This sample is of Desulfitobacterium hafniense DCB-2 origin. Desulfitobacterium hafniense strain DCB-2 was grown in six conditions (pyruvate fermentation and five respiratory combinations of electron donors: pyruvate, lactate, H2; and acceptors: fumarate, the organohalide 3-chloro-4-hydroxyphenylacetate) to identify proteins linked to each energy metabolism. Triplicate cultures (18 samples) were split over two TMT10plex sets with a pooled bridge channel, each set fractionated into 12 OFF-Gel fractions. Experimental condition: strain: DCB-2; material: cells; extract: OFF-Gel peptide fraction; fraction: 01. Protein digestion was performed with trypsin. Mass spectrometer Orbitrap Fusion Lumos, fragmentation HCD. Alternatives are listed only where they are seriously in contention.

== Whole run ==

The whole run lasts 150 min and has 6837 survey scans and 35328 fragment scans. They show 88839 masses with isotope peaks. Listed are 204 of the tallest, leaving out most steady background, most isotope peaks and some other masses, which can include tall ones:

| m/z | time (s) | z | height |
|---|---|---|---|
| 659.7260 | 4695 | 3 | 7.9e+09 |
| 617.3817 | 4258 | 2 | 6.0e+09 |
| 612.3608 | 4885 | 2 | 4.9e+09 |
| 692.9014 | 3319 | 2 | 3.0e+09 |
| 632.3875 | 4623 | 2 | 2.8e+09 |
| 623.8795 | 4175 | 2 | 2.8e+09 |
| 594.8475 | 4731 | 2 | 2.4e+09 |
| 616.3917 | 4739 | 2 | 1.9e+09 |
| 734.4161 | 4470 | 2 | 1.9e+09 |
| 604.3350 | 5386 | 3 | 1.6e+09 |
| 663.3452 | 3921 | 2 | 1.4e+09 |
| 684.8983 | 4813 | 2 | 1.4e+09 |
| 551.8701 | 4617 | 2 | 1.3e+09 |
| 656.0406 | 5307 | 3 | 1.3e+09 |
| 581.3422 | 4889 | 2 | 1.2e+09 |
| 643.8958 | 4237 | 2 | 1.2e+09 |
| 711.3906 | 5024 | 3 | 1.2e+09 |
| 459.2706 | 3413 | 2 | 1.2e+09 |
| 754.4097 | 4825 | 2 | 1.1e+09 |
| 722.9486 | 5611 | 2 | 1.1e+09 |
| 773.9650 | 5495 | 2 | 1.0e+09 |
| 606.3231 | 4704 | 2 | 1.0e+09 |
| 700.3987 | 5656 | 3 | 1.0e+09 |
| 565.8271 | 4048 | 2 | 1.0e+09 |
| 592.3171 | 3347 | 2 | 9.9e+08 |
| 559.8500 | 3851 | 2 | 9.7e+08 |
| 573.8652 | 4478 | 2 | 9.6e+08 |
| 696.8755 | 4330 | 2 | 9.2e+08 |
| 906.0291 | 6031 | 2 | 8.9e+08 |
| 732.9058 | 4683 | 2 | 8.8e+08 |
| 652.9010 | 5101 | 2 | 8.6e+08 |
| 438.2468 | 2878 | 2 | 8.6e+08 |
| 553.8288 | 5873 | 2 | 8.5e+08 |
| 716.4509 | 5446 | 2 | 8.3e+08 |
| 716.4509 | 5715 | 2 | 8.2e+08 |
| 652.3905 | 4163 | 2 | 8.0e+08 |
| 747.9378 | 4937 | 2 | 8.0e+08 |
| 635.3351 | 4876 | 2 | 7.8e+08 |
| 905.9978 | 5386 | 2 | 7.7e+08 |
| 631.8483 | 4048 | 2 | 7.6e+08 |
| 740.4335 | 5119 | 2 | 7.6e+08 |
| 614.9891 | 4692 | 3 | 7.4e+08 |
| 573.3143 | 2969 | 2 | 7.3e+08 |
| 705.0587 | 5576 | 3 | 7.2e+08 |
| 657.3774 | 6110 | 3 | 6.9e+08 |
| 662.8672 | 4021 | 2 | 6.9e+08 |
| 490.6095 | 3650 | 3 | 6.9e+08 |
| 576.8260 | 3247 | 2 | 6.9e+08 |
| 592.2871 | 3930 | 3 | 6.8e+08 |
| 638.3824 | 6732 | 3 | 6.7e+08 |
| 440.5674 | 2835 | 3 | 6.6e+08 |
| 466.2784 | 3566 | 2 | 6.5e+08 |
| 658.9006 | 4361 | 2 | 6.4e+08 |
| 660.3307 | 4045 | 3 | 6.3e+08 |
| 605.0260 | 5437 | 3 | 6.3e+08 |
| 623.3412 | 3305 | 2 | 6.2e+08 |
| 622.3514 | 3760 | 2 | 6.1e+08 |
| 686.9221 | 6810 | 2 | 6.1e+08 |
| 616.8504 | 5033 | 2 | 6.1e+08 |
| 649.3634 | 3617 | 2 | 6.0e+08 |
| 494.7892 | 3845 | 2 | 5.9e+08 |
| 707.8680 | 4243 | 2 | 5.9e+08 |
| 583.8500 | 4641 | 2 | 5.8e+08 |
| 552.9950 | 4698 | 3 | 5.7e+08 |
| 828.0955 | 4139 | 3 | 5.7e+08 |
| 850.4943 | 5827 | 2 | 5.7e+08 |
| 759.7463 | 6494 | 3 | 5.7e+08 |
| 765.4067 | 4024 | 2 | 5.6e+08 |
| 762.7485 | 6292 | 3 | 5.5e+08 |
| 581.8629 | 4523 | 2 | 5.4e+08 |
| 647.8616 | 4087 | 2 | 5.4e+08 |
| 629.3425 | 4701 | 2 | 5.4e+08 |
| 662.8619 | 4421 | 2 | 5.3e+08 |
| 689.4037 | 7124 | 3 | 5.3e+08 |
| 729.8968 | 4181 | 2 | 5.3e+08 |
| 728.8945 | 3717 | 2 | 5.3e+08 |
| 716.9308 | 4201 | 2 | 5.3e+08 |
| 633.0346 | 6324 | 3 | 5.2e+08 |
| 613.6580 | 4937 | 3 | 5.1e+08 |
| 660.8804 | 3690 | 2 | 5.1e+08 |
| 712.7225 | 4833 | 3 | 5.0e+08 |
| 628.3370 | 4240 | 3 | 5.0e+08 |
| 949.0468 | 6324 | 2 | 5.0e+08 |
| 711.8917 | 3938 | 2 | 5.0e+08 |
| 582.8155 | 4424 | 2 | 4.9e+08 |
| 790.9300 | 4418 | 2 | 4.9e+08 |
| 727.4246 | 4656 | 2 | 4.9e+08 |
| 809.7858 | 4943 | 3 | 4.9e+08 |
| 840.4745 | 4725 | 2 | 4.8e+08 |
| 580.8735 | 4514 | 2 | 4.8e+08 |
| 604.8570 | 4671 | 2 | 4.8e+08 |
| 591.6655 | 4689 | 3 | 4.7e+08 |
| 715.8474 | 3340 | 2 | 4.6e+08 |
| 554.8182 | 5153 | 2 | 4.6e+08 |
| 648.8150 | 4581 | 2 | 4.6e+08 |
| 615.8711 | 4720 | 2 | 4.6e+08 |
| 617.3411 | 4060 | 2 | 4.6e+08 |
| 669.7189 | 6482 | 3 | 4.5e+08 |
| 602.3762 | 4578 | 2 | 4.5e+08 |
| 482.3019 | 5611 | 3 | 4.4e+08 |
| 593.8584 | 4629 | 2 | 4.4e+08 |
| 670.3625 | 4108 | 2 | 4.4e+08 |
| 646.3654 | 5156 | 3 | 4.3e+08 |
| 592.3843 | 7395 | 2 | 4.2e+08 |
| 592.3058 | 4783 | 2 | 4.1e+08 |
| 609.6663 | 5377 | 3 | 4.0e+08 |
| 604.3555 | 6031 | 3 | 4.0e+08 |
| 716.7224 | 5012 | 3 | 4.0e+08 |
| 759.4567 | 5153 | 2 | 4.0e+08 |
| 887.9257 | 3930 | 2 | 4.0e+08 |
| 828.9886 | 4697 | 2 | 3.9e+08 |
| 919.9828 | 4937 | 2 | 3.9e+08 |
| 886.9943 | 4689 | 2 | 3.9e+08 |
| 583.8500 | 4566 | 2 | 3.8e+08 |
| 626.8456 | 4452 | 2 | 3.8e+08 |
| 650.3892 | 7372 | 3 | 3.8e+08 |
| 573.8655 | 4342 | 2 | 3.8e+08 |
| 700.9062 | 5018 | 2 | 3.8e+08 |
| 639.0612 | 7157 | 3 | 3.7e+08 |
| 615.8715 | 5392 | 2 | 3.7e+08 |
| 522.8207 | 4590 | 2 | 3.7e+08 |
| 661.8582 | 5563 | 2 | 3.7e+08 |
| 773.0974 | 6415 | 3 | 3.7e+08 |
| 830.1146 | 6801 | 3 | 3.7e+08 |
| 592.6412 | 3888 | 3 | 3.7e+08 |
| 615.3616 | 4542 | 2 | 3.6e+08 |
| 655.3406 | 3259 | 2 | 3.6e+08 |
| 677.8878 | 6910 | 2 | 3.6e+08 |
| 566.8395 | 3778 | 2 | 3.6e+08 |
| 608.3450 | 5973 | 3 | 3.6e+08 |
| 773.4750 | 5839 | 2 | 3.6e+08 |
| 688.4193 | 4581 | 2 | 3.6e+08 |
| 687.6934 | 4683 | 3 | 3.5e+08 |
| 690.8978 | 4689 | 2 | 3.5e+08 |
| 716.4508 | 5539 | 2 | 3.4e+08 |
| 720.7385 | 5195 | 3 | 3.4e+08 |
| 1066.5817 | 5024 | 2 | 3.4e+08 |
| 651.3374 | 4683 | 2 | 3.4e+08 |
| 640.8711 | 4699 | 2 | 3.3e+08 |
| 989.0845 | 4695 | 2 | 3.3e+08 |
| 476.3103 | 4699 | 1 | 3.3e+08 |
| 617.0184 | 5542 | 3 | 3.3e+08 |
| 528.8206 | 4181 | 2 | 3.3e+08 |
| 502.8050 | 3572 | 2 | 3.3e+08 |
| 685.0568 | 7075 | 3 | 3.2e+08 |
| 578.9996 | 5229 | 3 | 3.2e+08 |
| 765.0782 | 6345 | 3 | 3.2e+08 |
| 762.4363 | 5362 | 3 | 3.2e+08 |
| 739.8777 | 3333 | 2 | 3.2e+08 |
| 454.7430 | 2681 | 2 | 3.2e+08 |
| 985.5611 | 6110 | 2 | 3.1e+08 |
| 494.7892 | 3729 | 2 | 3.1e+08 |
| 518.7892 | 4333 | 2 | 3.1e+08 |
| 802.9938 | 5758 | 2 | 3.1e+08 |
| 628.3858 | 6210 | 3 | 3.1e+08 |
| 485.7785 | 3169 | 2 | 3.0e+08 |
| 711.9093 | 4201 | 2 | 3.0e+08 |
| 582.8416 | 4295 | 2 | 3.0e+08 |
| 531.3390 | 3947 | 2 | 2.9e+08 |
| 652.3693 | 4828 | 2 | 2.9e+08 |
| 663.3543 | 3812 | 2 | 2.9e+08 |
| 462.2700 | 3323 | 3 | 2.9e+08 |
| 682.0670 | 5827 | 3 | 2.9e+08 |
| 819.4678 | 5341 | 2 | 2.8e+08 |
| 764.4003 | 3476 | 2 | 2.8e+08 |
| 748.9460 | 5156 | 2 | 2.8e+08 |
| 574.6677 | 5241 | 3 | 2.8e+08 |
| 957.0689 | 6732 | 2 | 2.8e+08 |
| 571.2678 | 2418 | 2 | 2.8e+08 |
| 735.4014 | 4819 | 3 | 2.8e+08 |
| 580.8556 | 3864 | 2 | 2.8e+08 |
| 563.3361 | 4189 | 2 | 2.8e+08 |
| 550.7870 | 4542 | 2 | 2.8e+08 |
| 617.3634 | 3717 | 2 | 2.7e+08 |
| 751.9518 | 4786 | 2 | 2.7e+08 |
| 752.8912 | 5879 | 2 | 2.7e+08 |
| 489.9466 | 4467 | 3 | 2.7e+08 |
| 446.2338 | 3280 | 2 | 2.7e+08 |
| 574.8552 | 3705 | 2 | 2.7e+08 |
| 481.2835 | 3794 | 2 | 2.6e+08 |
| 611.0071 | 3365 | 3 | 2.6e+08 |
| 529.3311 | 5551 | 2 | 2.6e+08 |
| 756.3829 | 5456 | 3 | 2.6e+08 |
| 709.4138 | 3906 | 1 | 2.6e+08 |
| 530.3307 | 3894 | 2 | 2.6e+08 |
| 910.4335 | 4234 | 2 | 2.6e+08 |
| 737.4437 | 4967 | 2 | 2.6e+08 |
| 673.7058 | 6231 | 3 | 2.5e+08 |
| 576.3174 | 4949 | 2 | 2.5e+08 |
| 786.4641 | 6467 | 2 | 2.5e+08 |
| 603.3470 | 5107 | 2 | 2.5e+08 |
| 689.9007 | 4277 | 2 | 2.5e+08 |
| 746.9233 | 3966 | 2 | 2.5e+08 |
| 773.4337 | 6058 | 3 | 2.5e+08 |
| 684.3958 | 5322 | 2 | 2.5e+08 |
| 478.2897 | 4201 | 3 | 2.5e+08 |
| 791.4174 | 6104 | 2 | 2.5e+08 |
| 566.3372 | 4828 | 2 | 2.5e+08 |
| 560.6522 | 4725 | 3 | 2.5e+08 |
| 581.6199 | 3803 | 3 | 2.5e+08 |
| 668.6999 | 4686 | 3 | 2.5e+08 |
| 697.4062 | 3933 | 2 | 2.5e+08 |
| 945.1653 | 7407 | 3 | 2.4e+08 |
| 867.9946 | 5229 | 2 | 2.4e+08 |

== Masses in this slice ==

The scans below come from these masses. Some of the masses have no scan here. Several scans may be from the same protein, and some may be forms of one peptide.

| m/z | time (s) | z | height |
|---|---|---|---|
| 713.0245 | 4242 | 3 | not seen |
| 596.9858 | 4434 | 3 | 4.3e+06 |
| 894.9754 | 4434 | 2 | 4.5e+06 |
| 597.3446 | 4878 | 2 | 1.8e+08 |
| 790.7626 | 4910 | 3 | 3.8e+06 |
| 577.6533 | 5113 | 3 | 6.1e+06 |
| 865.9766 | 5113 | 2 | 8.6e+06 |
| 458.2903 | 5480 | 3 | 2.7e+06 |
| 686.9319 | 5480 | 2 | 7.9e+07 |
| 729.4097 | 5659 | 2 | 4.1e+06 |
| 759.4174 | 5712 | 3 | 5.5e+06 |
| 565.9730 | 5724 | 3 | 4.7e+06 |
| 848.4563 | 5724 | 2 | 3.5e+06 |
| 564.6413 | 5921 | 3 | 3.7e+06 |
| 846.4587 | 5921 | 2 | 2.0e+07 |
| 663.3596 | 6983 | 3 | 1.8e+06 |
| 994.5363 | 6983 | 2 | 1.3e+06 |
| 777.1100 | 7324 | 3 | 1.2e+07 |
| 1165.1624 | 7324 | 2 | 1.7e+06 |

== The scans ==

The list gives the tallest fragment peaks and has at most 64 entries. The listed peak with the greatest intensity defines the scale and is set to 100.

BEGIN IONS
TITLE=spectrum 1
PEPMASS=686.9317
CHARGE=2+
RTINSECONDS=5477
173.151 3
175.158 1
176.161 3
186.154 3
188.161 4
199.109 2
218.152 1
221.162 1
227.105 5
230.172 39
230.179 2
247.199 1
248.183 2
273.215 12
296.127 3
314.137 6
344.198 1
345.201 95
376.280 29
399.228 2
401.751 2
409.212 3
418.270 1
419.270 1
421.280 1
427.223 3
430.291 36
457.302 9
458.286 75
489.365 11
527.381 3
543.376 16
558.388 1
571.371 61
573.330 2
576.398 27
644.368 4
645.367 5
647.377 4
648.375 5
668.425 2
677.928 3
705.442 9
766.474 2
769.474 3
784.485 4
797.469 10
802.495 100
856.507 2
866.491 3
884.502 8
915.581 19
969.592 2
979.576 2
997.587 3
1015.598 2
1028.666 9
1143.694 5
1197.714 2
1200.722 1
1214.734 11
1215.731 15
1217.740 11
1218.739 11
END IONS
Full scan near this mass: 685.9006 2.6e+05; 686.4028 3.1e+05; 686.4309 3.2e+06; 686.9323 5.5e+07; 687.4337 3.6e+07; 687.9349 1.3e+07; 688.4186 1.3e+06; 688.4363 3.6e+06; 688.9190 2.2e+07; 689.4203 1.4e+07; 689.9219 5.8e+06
Rank 1: [+229.1629]-DILPESLK[+229.1629] - secure, 99%
Protein: uroporphyrinogen-III C-methyltransferase (Dhaf_3353, B8G2M1)
Peak assignments: 199.11 -> internal PE-CO, 227.11 -> internal PE, 230.17 -> tag ion, 296.13 -> internal PES-H2O, 314.14 -> internal PES, 345.20 -> b1, 376.28 -> y1, 401.75 -> y5++, 427.22 -> internal LPES, 430.29 -> a2, 458.29 -> b2, 489.37 -> y2, 543.38 -> a3, 558.39 -> y3-H2O, 571.37 -> b3, 576.40 -> y3, 668.43 -> b4, 677.93 -> precursor-H2O++, 705.44 -> y4, 769.47 -> a5, 784.49 -> y5-H2O, 797.47 -> b5, 802.50 -> y5, 856.51 -> a6, 866.49 -> b6-H2O, 884.50 -> b6, 915.58 -> y6, 969.59 -> a7, 979.58 -> b7-H2O, 997.59 -> b7, 1028.67 -> y7

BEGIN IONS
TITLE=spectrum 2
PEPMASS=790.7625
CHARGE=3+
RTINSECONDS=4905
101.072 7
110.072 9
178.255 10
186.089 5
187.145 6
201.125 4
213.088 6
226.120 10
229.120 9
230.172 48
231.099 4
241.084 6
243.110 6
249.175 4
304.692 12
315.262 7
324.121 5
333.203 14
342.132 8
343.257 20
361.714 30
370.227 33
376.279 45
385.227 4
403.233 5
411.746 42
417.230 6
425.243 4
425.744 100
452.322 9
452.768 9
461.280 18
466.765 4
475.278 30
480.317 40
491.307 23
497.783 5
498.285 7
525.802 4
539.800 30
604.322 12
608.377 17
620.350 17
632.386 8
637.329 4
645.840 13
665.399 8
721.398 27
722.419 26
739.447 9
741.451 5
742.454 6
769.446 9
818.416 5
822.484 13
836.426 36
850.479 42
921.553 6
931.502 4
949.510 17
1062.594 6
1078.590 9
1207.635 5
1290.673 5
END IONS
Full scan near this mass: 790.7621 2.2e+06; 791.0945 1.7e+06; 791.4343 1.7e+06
Rank 1: [+229.1629]-LHQGGQVEETLLDTEDK[+229.1629] - secure, 99%
Protein: N-acetyltransferase (Dhaf_1571, B8FP96)
Peak assignments: 101.07 -> imm. Q, 110.07 -> imm. H, 186.09 -> internal QG, 201.13 -> internal VE-CO, 213.09 -> internal ET-H2O, 229.12 -> internal VE, 230.17 -> tag ion, 231.10 -> internal ET, 243.11 -> internal QGG, 304.69 -> b3++, 315.26 -> a1, 333.20 -> b4++, 343.26 -> b1, 361.71 -> b5++, 376.28 -> y1, 417.23 -> b6-NH3++, 425.74 -> b6++, 452.32 -> a2, 466.77 -> b7-NH3++, 475.28 -> b7++, 480.32 -> b2, 491.31 -> y2, 539.80 -> b8++, 604.32 -> b9++, 608.38 -> b3, 620.35 -> y3, 645.84 -> b10-H2O++, 665.40 -> b4, 721.40 -> y4, 722.42 -> b5, 818.42 -> y5-H2O, 822.48 -> a6, 836.43 -> y5, 850.48 -> b6, 931.50 -> y6-H2O, 949.51 -> y6, 1062.59 -> y7, 1078.59 -> b8, 1207.64 -> b9, 1290.67 -> b10-H2O

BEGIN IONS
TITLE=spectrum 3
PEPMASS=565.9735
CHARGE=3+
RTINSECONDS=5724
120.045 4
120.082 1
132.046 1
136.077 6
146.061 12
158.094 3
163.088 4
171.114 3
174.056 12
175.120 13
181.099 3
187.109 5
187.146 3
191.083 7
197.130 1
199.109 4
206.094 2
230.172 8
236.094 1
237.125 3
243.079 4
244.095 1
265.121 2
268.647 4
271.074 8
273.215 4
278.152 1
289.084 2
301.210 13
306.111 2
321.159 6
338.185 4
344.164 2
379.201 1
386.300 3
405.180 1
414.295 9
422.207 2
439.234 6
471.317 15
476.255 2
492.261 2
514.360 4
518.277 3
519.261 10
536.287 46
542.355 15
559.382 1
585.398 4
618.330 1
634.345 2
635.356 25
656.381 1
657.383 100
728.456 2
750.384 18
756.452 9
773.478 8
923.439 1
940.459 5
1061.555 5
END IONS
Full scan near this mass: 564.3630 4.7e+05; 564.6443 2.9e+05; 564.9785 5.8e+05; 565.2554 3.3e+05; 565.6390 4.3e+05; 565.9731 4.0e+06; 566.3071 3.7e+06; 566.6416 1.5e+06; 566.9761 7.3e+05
Rank 1: [+229.1629]-ALGADVW[+3.9949]DVPTYR - probable, 90%
Protein: uroporphyrinogen-III C-methyltransferase (Dhaf_3353, B8G2M1)
Peak assignments: 136.08 -> imm. Y, 158.09 -> y1-NH3, 171.11 -> internal LG, 175.12 -> y1, 181.10 -> internal PT-H2O, 197.13 -> internal VP, 199.11 -> internal PT, 230.17 -> tag ion, 237.13 -> internal TY-CO, 244.10 -> internal GAD, 265.12 -> internal TY, 268.65 -> y4++, 273.22 -> a1, 301.21 -> b1, 306.11 -> internal W[+3.9949]D, 321.16 -> y2-NH3, 338.19 -> y2, 386.30 -> a2, 405.18 -> internal DVW[+3.9949], 414.30 -> b2, 422.21 -> y3-NH3, 439.23 -> y3, 471.32 -> b3, 514.36 -> a4, 518.28 -> y4-H2O, 519.26 -> y4-NH3, 536.29 -> y4, 542.36 -> b4, 618.33 -> y5-NH3, 635.36 -> y5, 657.38 -> b5, 728.46 -> a6, 750.38 -> y6, 756.45 -> b6, 923.44 -> y7-NH3, 940.46 -> y7, 1061.56 -> b8

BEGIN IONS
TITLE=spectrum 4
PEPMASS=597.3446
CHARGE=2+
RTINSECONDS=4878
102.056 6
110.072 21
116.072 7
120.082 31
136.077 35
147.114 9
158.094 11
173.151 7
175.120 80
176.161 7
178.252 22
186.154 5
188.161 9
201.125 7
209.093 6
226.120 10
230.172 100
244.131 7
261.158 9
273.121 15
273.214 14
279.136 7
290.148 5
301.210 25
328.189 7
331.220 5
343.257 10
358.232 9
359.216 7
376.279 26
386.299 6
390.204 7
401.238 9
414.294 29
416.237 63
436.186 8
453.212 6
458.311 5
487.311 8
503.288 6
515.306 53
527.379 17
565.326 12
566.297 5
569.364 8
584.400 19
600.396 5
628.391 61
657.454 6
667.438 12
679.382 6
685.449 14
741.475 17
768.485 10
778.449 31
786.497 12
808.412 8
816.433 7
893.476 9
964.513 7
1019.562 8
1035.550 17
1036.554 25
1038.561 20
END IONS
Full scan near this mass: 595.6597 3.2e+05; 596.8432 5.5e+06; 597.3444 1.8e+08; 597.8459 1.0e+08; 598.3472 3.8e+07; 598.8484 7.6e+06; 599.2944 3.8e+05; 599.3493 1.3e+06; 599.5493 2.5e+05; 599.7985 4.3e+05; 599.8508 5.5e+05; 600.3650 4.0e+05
Rank 1: [+229.1629]-ADVLIYDR - secure, 99%
Protein: uroporphyrinogen-III C-methyltransferase (Dhaf_3353, B8G2M1)
Peak assignments: 136.08 -> imm. Y, 158.09 -> y1-NH3, 175.12 -> y1, 230.17 -> tag ion, 273.12 -> y2-NH3, 273.21 -> a1, 290.15 -> y2, 301.21 -> b1, 328.19 -> internal DVL, 416.24 -> b2, 436.19 -> y3-NH3, 453.21 -> y3, 487.31 -> a3, 515.31 -> b3, 566.30 -> y4, 600.40 -> a4, 628.39 -> b4, 679.38 -> y5, 741.48 -> b5, 778.45 -> y6, 893.48 -> y7, 1019.56 -> b7

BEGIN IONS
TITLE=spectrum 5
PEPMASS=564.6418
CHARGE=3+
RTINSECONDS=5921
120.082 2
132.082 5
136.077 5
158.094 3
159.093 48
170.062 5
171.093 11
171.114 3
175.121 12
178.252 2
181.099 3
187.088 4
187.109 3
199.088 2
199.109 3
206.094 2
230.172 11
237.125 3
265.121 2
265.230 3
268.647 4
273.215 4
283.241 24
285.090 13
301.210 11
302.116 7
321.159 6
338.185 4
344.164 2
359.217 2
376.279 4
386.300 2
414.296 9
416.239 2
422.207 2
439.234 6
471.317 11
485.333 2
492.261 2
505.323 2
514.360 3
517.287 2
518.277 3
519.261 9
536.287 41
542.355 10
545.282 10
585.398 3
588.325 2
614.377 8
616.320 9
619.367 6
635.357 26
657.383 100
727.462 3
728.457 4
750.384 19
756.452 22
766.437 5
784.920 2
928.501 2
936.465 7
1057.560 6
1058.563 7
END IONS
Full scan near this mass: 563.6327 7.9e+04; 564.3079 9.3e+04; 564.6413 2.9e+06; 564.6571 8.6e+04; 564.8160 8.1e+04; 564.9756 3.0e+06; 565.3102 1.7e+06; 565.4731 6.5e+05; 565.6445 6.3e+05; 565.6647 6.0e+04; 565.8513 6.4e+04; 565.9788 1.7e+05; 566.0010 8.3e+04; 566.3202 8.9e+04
Relative to scan 3, the neutral mass is about 4.00 Da lighter. Shared peaks include scan 3's b6, y1, y2, y3, y4, y4++, y5 and y6. Moved by the same mass: scan 3's b8 to 1057.56, y7 to 936.47.
Rank 1: [+229.1629]-ALGADVWDVPTYR - secure, 99%
Protein: uroporphyrinogen-III C-methyltransferase (Dhaf_3353, B8G2M1)
Peak assignments: 136.08 -> imm. Y, 158.09 -> y1-NH3, 159.09 -> imm. W, 171.11 -> internal LG, 175.12 -> y1, 181.10 -> internal PT-H2O, 199.11 -> internal PT, 230.17 -> tag ion, 237.13 -> internal TY-CO, 265.12 -> internal TY, 268.65 -> y4++, 273.22 -> a1, 301.21 -> b1, 302.12 -> internal WD, 321.16 -> y2-NH3, 338.19 -> y2, 386.30 -> a2, 414.30 -> b2, 422.21 -> y3-NH3, 439.23 -> y3, 471.32 -> b3, 514.36 -> a4, 518.28 -> y4-H2O, 519.26 -> y4-NH3, 536.29 -> y4, 542.36 -> b4, 635.36 -> y5, 657.38 -> b5, 728.46 -> a6, 750.38 -> y6, 756.45 -> b6, 936.47 -> y7, 1057.56 -> b8, 1058.56 -> b8 13C

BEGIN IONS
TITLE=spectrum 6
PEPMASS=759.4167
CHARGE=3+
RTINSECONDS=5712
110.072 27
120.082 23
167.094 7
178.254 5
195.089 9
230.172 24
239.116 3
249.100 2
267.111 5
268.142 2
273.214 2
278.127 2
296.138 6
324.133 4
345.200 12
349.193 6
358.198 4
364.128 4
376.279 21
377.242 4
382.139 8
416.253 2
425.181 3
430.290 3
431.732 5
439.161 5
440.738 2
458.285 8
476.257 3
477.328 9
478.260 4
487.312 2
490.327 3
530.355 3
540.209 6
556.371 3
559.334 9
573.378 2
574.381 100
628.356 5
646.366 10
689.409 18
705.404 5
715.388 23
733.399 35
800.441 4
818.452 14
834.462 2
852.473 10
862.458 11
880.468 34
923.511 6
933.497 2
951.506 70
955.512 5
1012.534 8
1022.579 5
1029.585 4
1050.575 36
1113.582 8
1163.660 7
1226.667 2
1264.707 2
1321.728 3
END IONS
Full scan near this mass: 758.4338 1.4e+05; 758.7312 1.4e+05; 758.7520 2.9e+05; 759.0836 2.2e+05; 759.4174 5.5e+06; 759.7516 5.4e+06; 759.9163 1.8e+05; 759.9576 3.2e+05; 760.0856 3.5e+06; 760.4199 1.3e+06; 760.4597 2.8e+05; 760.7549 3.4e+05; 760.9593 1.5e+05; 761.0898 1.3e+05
Rank 1: [+229.1629]-DLTSSFAVITGHEDPTK[+229.1629] - secure, 99%
Protein: uroporphyrinogen-III C-methyltransferase (Dhaf_3353, B8G2M1)
Peak assignments: 110.07 -> imm. H, 120.08 -> imm. F, 167.09 -> internal GH-CO, 195.09 -> internal GH, 230.17 -> tag ion, 239.12 -> internal HE-CO, 249.10 -> internal HE-H2O, 267.11 -> internal HE, 278.13 -> internal TGH-H2O, 296.14 -> internal TGH, 324.13 -> internal GHE, 345.20 -> b1, 364.13 -> internal HED-H2O, 376.28 -> y1, 382.14 -> internal HED, 425.18 -> internal TGHE, 430.29 -> a2, 439.16 -> internal GHED, 458.29 -> b2, 477.33 -> y2, 478.26 -> y6++, 556.37 -> y3-H2O, 559.33 -> b3, 574.38 -> y3, 628.36 -> b4-H2O, 646.37 -> b4, 689.41 -> y4, 705.40 -> a5, 715.39 -> b5-H2O, 733.40 -> b5, 800.44 -> y5-H2O, 818.45 -> y5, 852.47 -> a6, 862.46 -> b6-H2O, 880.47 -> b6, 923.51 -> a7, 933.50 -> b7-H2O, 951.51 -> b7, 955.51 -> y6, 1012.53 -> y7, 1022.58 -> a8, 1050.58 -> b8, 1113.58 -> y8, 1163.66 -> b9, 1226.67 -> y9, 1264.71 -> b10, 1321.73 -> b11

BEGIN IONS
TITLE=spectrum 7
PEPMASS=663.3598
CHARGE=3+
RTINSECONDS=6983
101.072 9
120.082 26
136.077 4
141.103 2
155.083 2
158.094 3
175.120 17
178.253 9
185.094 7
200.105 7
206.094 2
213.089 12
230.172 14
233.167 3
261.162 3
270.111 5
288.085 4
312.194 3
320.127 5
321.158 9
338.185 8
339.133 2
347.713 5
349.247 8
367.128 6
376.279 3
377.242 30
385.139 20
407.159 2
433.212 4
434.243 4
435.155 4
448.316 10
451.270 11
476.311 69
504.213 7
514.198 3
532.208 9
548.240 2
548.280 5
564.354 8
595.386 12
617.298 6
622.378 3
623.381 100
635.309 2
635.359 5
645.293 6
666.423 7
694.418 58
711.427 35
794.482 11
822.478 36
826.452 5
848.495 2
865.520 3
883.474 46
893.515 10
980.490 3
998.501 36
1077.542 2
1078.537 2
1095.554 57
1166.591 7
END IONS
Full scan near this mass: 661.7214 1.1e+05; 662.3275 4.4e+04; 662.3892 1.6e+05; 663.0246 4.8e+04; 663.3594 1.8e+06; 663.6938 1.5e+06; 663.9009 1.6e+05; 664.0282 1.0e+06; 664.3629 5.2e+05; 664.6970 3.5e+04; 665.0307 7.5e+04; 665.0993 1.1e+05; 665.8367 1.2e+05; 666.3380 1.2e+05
Rank 1: [+229.1629]-FVFAQAPDGDFIIYR - secure, 99%
Protein: N-acetyltransferase (Dhaf_1571, B8FP96)
Peak assignments: 101.07 -> imm. Q, 120.08 -> imm. F, 136.08 -> imm. Y, 158.09 -> y1-NH3, 175.12 -> y1, 185.09 -> internal PD-CO, 200.11 -> internal AQ, 213.09 -> internal PD, 230.17 -> tag ion, 233.17 -> internal FI-CO, 261.16 -> internal FI, 270.11 -> internal PDG, 288.09 -> internal DGD, 320.13 -> internal GDF, 321.16 -> y2-NH3, 338.19 -> y2, 349.25 -> a1, 377.24 -> b1, 385.14 -> internal PDGD, 433.21 -> internal GDFI, 434.24 -> y3-NH3, 435.16 -> internal DGDF, 448.32 -> a2, 451.27 -> y3, 476.31 -> b2, 532.21 -> internal PDGDF, 548.28 -> y9++, 564.35 -> y4, 595.39 -> a3, 623.38 -> b3, 645.29 -> internal PDGDFI, 666.42 -> a4, 694.42 -> b4, 711.43 -> y5, 794.48 -> a5, 822.48 -> b5, 826.45 -> y6, 865.52 -> a6, 883.47 -> y7, 893.52 -> b6, 980.49 -> y8-H2O, 998.50 -> y8, 1077.54 -> y9-H2O, 1078.54 -> y9-NH3, 1095.55 -> y9, 1166.59 -> y10

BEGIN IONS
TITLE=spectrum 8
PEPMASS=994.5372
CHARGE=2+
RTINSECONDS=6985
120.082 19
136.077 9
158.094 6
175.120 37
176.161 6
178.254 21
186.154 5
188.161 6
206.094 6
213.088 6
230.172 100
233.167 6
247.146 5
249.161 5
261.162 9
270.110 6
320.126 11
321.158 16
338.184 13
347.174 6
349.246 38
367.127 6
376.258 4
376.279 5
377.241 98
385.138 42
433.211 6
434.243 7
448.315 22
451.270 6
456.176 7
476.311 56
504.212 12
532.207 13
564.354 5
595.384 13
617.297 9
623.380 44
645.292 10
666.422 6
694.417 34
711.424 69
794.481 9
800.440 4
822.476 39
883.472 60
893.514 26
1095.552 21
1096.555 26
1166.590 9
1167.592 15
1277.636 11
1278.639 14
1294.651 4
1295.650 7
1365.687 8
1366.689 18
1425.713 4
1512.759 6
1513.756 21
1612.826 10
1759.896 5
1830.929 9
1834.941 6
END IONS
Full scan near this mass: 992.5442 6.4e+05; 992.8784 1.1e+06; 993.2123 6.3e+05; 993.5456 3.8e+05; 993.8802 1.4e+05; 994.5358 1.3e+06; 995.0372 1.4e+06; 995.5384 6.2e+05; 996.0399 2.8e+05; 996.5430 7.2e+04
The same neutral mass as scan 7, at another charge and at about the same time. The peaks in common include that scan's y1, y2, y3, y4, y5, y7, y9 and y10.
Rank 1: [+229.1629]-FVFAQAPDGDFIIYR - secure, 99%
Protein: N-acetyltransferase (Dhaf_1571, B8FP96)
Peak assignments: 120.08 -> imm. F, 136.08 -> imm. Y, 158.09 -> y1-NH3, 175.12 -> y1, 213.09 -> internal PD, 230.17 -> tag ion, 233.17 -> internal FI-CO, 247.15 -> internal VF, 261.16 -> internal FI, 270.11 -> internal PDG, 320.13 -> internal GDF, 321.16 -> y2-NH3, 338.18 -> y2, 347.17 -> internal FAQ, 349.25 -> a1, 377.24 -> b1, 385.14 -> internal PDGD, 433.21 -> internal GDFI, 434.24 -> y3-NH3, 448.32 -> a2, 451.27 -> y3, 476.31 -> b2, 532.21 -> internal PDGDF, 564.35 -> y4, 595.38 -> a3, 623.38 -> b3, 645.29 -> internal PDGDFI, 666.42 -> a4, 694.42 -> b4, 711.42 -> y5, 794.48 -> a5, 822.48 -> b5, 883.47 -> y7, 893.51 -> b6, 1095.55 -> y9, 1096.56 -> y9 13C, 1166.59 -> y10, 1277.64 -> b10, 1278.64 -> b10 13C, 1294.65 -> y11, 1365.69 -> y12, 1512.76 -> y13

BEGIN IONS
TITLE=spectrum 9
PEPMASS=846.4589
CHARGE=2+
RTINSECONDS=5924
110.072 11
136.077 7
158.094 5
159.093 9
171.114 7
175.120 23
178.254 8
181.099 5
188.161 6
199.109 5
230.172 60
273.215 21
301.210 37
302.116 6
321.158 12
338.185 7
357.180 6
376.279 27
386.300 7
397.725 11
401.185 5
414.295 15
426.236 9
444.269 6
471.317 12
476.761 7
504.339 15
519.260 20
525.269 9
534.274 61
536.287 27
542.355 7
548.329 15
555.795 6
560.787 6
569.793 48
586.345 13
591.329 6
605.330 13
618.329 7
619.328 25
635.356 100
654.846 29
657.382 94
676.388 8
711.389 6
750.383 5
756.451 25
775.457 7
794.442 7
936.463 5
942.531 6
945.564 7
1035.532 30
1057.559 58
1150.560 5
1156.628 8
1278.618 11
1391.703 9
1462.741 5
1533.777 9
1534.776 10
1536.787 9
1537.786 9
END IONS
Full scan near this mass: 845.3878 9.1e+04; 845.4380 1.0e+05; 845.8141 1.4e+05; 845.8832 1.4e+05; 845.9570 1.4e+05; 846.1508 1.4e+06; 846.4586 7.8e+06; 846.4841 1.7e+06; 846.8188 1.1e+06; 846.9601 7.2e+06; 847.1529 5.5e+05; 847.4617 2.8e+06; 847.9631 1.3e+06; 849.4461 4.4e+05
The same neutral mass as scan 5, at another charge and at about the same time. Shared peaks include scan 5's b6, b8, y1, y2, y4, y5, y6 and y7.
Rank 1: [+229.1629]-ALGADVWDVPTYR - secure, 99%
Protein: uroporphyrinogen-III C-methyltransferase (Dhaf_3353, B8G2M1)
Peak assignments: 136.08 -> imm. Y, 158.09 -> y1-NH3, 159.09 -> imm. W, 171.11 -> internal LG, 175.12 -> y1, 181.10 -> internal PT-H2O, 199.11 -> internal PT, 230.17 -> tag ion, 273.22 -> a1, 301.21 -> b1, 302.12 -> internal WD, 321.16 -> y2-NH3, 338.19 -> y2, 357.18 -> internal LGAD, 386.30 -> a2, 401.19 -> internal DVW, 414.30 -> b2, 471.32 -> b3, 519.26 -> y4-NH3, 536.29 -> y4, 542.36 -> b4, 618.33 -> y5-NH3, 635.36 -> y5, 657.38 -> b5, 750.38 -> y6, 756.45 -> b6, 936.46 -> y7, 942.53 -> b7, 1035.53 -> y8, 1057.56 -> b8, 1150.56 -> y9, 1156.63 -> b9, 1278.62 -> y11, 1391.70 -> y12

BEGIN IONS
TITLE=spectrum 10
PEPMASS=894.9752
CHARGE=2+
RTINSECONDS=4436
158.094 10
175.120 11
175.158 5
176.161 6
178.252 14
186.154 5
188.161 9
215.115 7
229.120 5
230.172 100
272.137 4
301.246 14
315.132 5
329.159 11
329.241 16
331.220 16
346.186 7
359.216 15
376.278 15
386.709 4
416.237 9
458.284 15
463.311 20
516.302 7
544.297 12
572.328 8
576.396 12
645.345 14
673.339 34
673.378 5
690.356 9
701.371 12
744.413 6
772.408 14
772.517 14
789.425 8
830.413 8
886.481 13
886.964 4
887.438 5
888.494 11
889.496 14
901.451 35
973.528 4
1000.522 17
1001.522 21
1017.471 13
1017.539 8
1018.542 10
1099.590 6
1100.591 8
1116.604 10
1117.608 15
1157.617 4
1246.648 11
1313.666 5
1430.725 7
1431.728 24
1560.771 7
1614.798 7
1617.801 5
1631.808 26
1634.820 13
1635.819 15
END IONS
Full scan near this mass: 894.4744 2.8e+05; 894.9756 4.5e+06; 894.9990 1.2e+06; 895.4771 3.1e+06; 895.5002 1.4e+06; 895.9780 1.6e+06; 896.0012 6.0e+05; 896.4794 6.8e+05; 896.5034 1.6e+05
Rank 1: [+229.1629]-EGQEVEVVGSSIGGGR - secure, 99%
Protein: L-serine deaminase (Dhaf_3836, B8FS64)
Peak assignments: 158.09 -> y1-NH3, 175.12 -> y1, 215.12 -> y2-NH3, 230.17 -> tag ion, 272.14 -> y3-NH3, 315.13 -> internal GQE, 329.16 -> y4-NH3, 331.22 -> a1, 346.19 -> y4, 359.22 -> b1, 416.24 -> b2, 516.30 -> a3, 544.30 -> b3, 645.35 -> a4, 673.34 -> b4, 690.36 -> y8, 744.41 -> a5, 772.41 -> b5, 789.43 -> y9, 888.49 -> y10, 901.45 -> b6, 1000.52 -> b7, 1001.52 -> b7 13C, 1017.54 -> y11, 1018.54 -> y11 13C, 1099.59 -> b8, 1100.59 -> b8 13C, 1116.60 -> y12, 1430.73 -> y15

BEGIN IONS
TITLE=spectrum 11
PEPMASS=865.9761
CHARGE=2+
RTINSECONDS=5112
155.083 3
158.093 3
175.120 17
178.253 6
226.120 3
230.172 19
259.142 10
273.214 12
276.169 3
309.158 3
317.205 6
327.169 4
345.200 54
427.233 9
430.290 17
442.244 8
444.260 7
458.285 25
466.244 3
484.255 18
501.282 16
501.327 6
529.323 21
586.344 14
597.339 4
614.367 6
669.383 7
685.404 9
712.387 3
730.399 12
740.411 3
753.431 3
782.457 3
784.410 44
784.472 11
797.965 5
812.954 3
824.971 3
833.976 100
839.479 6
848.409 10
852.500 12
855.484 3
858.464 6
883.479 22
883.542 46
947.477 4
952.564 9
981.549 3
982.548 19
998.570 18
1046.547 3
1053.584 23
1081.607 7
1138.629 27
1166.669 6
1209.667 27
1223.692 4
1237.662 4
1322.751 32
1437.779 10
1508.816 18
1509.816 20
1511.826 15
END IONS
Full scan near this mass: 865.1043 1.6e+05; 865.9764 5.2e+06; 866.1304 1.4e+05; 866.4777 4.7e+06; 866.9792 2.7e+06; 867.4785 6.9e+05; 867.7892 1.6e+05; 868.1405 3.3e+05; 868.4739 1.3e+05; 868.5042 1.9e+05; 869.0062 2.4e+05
Rank 1: [+229.1629]-DLAGM[+15.9949]DVVAIGPATR - secure, 99%
Protein: uroporphyrinogen-III C-methyltransferase (Dhaf_3353, B8G2M1)
Peak assignments: 155.08 -> internal GP, 158.09 -> y1-NH3, 175.12 -> y1, 226.12 -> internal GPA, 230.17 -> tag ion, 259.14 -> y2-NH3, 276.17 -> y2, 317.21 -> a1, 327.17 -> internal GPAT, 345.20 -> b1, 427.23 -> y4-NH3, 430.29 -> a2, 444.26 -> y4, 458.29 -> b2, 484.26 -> y5-NH3, 501.28 -> y5, 501.33 -> a3, 529.32 -> b3, 586.34 -> b4, 597.34 -> y6-NH3, 614.37 -> y6, 669.38 -> b5-CH4SO, 685.40 -> y7, 784.41 -> b6-CH4SO, 784.47 -> y8, 833.98 -> precursor-CH4SO++, 848.41 -> b6, 883.48 -> b7-CH4SO, 883.54 -> y9, 947.48 -> b7, 981.55 -> y10-NH3, 982.55 -> b8-CH4SO, 998.57 -> y10, 1046.55 -> b8, 1053.58 -> b9-CH4SO, 1081.61 -> y11-CH4SO, 1138.63 -> y12-CH4SO, 1166.67 -> b10-CH4SO, 1209.67 -> y13-CH4SO, 1223.69 -> b11-CH4SO, 1322.75 -> y14-CH4SO, 1437.78 -> b13-H2O

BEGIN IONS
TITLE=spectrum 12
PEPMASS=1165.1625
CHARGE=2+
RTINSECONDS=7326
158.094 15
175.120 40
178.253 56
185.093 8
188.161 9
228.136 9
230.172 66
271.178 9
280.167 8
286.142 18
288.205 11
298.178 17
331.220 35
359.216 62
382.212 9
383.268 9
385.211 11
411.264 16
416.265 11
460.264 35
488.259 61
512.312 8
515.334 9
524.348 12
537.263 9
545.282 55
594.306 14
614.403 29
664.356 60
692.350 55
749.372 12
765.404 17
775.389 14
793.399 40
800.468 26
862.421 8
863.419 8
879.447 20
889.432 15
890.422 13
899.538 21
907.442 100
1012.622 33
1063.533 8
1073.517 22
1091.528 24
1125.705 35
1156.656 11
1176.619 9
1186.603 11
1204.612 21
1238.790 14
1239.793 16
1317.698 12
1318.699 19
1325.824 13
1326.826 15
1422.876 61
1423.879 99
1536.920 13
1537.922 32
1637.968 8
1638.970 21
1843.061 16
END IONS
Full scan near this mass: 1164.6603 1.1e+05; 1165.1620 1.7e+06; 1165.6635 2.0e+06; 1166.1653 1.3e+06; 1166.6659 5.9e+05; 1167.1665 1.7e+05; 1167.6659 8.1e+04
Rank 1: [+229.1629]-EEGFTNPSIIIVGEVVQLR - secure, 99%
Protein: uroporphyrinogen-III C-methyltransferase (Dhaf_3353, B8G2M1)
Peak assignments: 158.09 -> y1-NH3, 175.12 -> y1, 185.09 -> internal PS, 228.14 -> internal VQ, 230.17 -> tag ion, 271.18 -> y2-NH3, 280.17 -> internal PSI-H2O, 286.14 -> internal VGE, 288.21 -> y2, 298.18 -> internal PSI, 331.22 -> a1, 359.22 -> b1, 383.27 -> internal IIVG, 385.21 -> internal VGEV, 411.26 -> internal PSII, 416.27 -> y3, 460.26 -> a2, 488.26 -> b2, 515.33 -> y4, 524.35 -> internal PSIII, 545.28 -> b3, 614.40 -> y5, 664.36 -> a4, 692.35 -> b4, 765.40 -> a5, 775.39 -> b5-H2O, 793.40 -> b5, 800.47 -> y7, 879.45 -> a6, 889.43 -> b6-H2O, 890.42 -> b6-NH3, 899.54 -> y8, 907.44 -> b6, 1012.62 -> y9, 1063.53 -> a8, 1073.52 -> b8-H2O, 1091.53 -> b8, 1125.71 -> y10, 1156.66 -> precursor-NH3++, 1176.62 -> a9, 1186.60 -> b9-H2O, 1204.61 -> b9, 1238.79 -> y11, 1239.79 -> y11 13C, 1317.70 -> b10, 1318.70 -> b10 13C, 1325.82 -> y12, 1326.83 -> y12 13C, 1422.88 -> y13, 1423.88 -> y13 13C, 1536.92 -> y14, 1637.97 -> y15

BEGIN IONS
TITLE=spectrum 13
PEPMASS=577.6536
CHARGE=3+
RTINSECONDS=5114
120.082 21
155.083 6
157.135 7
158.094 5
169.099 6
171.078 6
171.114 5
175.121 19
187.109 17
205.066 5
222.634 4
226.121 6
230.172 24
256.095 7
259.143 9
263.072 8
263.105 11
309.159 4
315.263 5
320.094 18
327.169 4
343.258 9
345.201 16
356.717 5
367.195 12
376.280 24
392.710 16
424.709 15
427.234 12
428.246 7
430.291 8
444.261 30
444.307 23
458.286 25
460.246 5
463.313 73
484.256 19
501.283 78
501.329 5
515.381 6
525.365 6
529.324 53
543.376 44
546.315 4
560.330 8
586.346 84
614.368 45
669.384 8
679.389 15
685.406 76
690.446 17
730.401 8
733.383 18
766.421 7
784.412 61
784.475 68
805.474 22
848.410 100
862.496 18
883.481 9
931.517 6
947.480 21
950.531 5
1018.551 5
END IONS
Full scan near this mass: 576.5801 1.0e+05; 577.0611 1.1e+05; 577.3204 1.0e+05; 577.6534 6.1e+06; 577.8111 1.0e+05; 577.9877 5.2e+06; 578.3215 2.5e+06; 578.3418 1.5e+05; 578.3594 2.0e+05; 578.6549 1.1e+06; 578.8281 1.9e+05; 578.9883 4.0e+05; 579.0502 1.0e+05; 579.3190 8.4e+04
The same neutral mass as scan 11, in a different charge state and at about the same time. Recurring here: that scan's b6, b7, y1, y4, y5, y6, y7 and y8.
Rank 1: [+229.1629]-DLAGM[+15.9949]DVVAIGPATR - secure, 99%
Protein: uroporphyrinogen-III C-methyltransferase (Dhaf_3353, B8G2M1)
Peak assignments: 155.08 -> internal GP, 158.09 -> y1-NH3, 169.10 -> internal PA, 171.11 -> internal VA, 175.12 -> y1, 205.07 -> internal GM[+15.9949], 222.63 -> y4++, 226.12 -> internal GPA, 230.17 -> tag ion, 259.14 -> y2-NH3, 263.07 -> internal M[+15.9949]D, 320.09 -> internal GM[+15.9949]D, 327.17 -> internal GPAT, 345.20 -> b1, 427.23 -> y4-NH3, 430.29 -> a2, 444.26 -> y4, 458.29 -> b2, 484.26 -> y5-NH3, 501.28 -> y5, 501.33 -> a3, 529.32 -> b3, 586.35 -> b4, 614.37 -> y6, 669.38 -> b5-CH4SO, 685.41 -> y7, 733.38 -> b5, 784.41 -> b6-CH4SO, 784.48 -> y8, 848.41 -> b6, 883.48 -> b7-CH4SO, 947.48 -> b7

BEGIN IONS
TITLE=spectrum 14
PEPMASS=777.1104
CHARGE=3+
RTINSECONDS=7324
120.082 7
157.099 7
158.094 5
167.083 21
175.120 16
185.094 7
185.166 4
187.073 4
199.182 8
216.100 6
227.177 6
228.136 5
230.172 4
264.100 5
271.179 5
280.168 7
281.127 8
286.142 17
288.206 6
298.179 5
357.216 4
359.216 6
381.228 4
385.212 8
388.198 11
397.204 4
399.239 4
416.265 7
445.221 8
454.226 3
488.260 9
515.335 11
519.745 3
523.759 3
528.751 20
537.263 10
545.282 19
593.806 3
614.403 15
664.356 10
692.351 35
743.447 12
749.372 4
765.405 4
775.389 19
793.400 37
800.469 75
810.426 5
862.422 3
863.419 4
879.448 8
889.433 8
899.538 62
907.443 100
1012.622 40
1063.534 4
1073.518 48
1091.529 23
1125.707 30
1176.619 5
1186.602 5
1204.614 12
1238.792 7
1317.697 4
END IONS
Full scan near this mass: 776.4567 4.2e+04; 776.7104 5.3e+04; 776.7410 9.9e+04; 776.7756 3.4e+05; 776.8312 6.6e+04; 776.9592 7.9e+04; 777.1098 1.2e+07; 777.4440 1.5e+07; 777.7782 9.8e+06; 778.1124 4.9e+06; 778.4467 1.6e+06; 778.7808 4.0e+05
The same neutral mass as scan 12, in a different charge state and at about the same time. Shared peaks include that scan's y3, y4, y5, y7, y8, y9, y10 and y11.
Rank 1: [+229.1629]-EEGFTNPSIIIVGEVVQLR - secure, 99%
Protein: uroporphyrinogen-III C-methyltransferase (Dhaf_3353, B8G2M1)
Peak assignments: 120.08 -> imm. F, 157.10 -> internal VG, 158.09 -> y1-NH3, 167.08 -> internal PS-H2O, 175.12 -> y1, 185.09 -> internal PS, 187.07 -> internal EG, 199.18 -> internal II-CO, 216.10 -> internal TN, 227.18 -> internal II, 228.14 -> internal VQ, 230.17 -> tag ion, 271.18 -> y2-NH3, 280.17 -> internal PSI-H2O, 286.14 -> internal VGE, 288.21 -> y2, 298.18 -> internal PSI, 359.22 -> b1, 385.21 -> internal VGEV, 399.24 -> y3-NH3, 416.27 -> y3, 488.26 -> b2, 515.34 -> y4, 545.28 -> b3, 614.40 -> y5, 664.36 -> a4, 692.35 -> b4, 743.45 -> y6, 765.41 -> a5, 775.39 -> b5-H2O, 793.40 -> b5, 800.47 -> y7, 879.45 -> a6, 889.43 -> b6-H2O, 899.54 -> y8, 907.44 -> b6, 1012.62 -> y9, 1063.53 -> a8, 1073.52 -> b8-H2O, 1091.53 -> b8, 1125.71 -> y10, 1176.62 -> a9, 1186.60 -> b9-H2O, 1204.61 -> b9, 1238.79 -> y11, 1317.70 -> b10

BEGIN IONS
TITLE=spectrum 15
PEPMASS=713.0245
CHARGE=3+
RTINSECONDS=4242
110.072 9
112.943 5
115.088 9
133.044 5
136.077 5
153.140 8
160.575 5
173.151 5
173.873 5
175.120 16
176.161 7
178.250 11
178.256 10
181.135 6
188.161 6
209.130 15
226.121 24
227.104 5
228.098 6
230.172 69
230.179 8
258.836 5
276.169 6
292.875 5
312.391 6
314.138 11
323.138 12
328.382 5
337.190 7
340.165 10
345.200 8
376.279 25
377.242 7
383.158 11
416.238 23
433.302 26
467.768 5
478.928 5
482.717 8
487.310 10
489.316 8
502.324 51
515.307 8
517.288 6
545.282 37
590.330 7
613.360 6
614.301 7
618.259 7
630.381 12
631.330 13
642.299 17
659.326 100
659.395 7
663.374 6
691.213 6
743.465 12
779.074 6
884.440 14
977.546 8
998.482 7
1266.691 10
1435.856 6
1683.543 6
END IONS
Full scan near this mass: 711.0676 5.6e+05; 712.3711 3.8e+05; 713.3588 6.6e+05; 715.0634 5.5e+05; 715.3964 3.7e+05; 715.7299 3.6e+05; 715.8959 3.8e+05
Rank 1: no peptide assigned

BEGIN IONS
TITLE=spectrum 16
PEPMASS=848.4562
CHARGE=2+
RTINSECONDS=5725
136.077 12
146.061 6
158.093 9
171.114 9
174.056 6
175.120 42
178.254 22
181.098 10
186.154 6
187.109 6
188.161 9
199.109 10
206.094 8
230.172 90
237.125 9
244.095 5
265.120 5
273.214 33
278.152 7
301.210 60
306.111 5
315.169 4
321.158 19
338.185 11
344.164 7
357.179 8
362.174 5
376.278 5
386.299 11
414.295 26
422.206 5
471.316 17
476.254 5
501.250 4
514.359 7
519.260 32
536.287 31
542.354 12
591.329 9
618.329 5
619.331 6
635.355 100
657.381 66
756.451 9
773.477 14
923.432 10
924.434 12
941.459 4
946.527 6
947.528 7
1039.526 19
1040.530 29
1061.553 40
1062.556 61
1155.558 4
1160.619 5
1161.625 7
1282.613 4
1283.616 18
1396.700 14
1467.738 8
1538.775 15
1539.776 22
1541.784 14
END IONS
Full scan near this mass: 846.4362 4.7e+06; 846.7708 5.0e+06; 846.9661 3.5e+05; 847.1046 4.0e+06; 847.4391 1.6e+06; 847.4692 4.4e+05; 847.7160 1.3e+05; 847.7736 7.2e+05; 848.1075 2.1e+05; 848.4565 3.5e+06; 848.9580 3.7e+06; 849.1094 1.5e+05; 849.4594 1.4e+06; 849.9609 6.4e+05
Same neutral mass as scan 3, in a different charge state and at about the same time. The peaks in common include scan 3's b4, b5, b6, b8, y1, y2, y4 and y5.
Rank 1: [+229.1629]-ALGADVW[+3.9949]DVPTYR - probable, 90%
Protein: uroporphyrinogen-III C-methyltransferase (Dhaf_3353, B8G2M1)
Peak assignments: 136.08 -> imm. Y, 158.09 -> y1-NH3, 171.11 -> internal LG, 175.12 -> y1, 181.10 -> internal PT-H2O, 199.11 -> internal PT, 230.17 -> tag ion, 237.13 -> internal TY-CO, 244.10 -> internal GAD, 265.12 -> internal TY, 273.21 -> a1, 301.21 -> b1, 306.11 -> internal W[+3.9949]D, 321.16 -> y2-NH3, 338.19 -> y2, 344.16 -> internal PTY-H2O, 357.18 -> internal LGAD, 362.17 -> internal PTY, 386.30 -> a2, 414.30 -> b2, 422.21 -> y3-NH3, 471.32 -> b3, 514.36 -> a4, 519.26 -> y4-NH3, 536.29 -> y4, 542.35 -> b4, 618.33 -> y5-NH3, 635.36 -> y5, 657.38 -> b5, 756.45 -> b6, 923.43 -> y7-NH3, 946.53 -> b7, 1039.53 -> y8, 1061.55 -> b8, 1160.62 -> b9, 1282.61 -> y11

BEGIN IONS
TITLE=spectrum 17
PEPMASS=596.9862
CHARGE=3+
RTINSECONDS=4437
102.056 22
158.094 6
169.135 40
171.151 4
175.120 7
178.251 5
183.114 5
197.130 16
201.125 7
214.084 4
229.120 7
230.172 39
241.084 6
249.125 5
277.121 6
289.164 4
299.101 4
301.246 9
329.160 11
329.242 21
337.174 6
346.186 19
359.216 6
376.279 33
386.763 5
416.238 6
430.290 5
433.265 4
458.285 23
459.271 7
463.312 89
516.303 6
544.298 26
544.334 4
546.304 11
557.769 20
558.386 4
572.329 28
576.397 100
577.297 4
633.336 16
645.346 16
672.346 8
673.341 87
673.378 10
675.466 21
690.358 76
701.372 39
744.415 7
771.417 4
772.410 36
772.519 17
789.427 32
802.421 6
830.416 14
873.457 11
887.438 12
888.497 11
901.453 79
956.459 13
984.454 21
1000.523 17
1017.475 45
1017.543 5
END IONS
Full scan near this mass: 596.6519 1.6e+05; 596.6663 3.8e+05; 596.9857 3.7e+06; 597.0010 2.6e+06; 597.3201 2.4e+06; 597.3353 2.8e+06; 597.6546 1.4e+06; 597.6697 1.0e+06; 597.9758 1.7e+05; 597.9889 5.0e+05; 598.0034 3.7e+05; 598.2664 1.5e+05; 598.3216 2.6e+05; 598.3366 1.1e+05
The same neutral mass as scan 10, at another charge and at about the same time. Shared peaks include that scan's b6, b7, y1, y4, y8, y9, y10 and y11.
Rank 1: [+229.1629]-EGQEVEVVGSSIGGGR - secure, 99%
Protein: L-serine deaminase (Dhaf_3836, B8FS64)
Peak assignments: 102.06 -> imm. E, 158.09 -> y1-NH3, 175.12 -> y1, 230.17 -> tag ion, 289.16 -> y3, 329.16 -> y4-NH3, 346.19 -> y4, 359.22 -> b1, 416.24 -> b2, 459.27 -> y5, 516.30 -> a3, 544.30 -> b3, 546.30 -> y6, 633.34 -> y7, 645.35 -> a4, 672.35 -> y8-H2O, 673.34 -> b4, 690.36 -> y8, 744.42 -> a5, 771.42 -> y9-H2O, 772.41 -> b5, 789.43 -> y9, 873.46 -> a6, 888.50 -> y10, 901.45 -> b6, 1000.52 -> b7, 1017.54 -> y11

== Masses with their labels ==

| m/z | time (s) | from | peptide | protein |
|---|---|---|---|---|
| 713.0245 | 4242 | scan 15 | unknown | - |
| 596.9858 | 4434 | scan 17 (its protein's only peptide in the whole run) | [+229.1629]-EGQEVEVVGSSIGGGR | L-serine deaminase (B8FS64) (rests on one peptide) |
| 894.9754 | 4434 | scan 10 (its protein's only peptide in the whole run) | [+229.1629]-EGQEVEVVGSSIGGGR | L-serine deaminase (B8FS64) (rests on one peptide) |
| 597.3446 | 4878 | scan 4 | [+229.1629]-ADVLIYDR | uroporphyrinogen-III C-methyltransferase (B8G2M1) |
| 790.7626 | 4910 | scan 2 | [+229.1629]-LHQGGQVEETLLDTEDK[+229.1629] | N-acetyltransferase (B8FP96) |
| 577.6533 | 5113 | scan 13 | [+229.1629]-DLAGM[+15.9949]DVVAIGPATR | uroporphyrinogen-III C-methyltransferase (B8G2M1) |
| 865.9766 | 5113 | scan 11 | [+229.1629]-DLAGM[+15.9949]DVVAIGPATR | uroporphyrinogen-III C-methyltransferase (B8G2M1) |
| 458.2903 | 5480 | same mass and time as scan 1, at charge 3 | [+229.1629]-DILPESLK[+229.1629] | uroporphyrinogen-III C-methyltransferase (B8G2M1) |
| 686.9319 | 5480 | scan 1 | [+229.1629]-DILPESLK[+229.1629] | uroporphyrinogen-III C-methyltransferase (B8G2M1) |
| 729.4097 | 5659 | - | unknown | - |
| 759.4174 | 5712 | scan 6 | [+229.1629]-DLTSSFAVITGHEDPTK[+229.1629] | uroporphyrinogen-III C-methyltransferase (B8G2M1) |
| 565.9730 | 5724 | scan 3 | [+229.1629]-ALGADVW[+3.9949]DVPTYR | uroporphyrinogen-III C-methyltransferase (B8G2M1) |
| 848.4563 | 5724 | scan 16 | [+229.1629]-ALGADVW[+3.9949]DVPTYR | uroporphyrinogen-III C-methyltransferase (B8G2M1) |
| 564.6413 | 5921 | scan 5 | [+229.1629]-ALGADVWDVPTYR | uroporphyrinogen-III C-methyltransferase (B8G2M1) |
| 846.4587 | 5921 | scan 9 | [+229.1629]-ALGADVWDVPTYR | uroporphyrinogen-III C-methyltransferase (B8G2M1) |
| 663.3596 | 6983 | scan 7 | [+229.1629]-FVFAQAPDGDFIIYR | N-acetyltransferase (B8FP96) |
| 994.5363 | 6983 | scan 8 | [+229.1629]-FVFAQAPDGDFIIYR | N-acetyltransferase (B8FP96) |
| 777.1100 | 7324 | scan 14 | [+229.1629]-EEGFTNPSIIIVGEVVQLR | uroporphyrinogen-III C-methyltransferase (B8G2M1) |
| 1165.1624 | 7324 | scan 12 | [+229.1629]-EEGFTNPSIIIVGEVVQLR | uroporphyrinogen-III C-methyltransferase (B8G2M1) |

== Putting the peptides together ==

- Scans 1, 3, 4, 5, 6, 9, 11, 12, 13, 14 and 16: 6 peptides of uroporphyrinogen-III C-methyltransferase (Dhaf_3353, B8G2M1). These scans cover residues 30-37, 136-152, 223-241, 334-348 and 394-414 of its 504 residues.
- Scans 2, 7 and 8: 2 peptides of N-acetyltransferase (Dhaf_1571, B8FP96). These scans cover residues 156-170 and 231-247 of its 266 residues.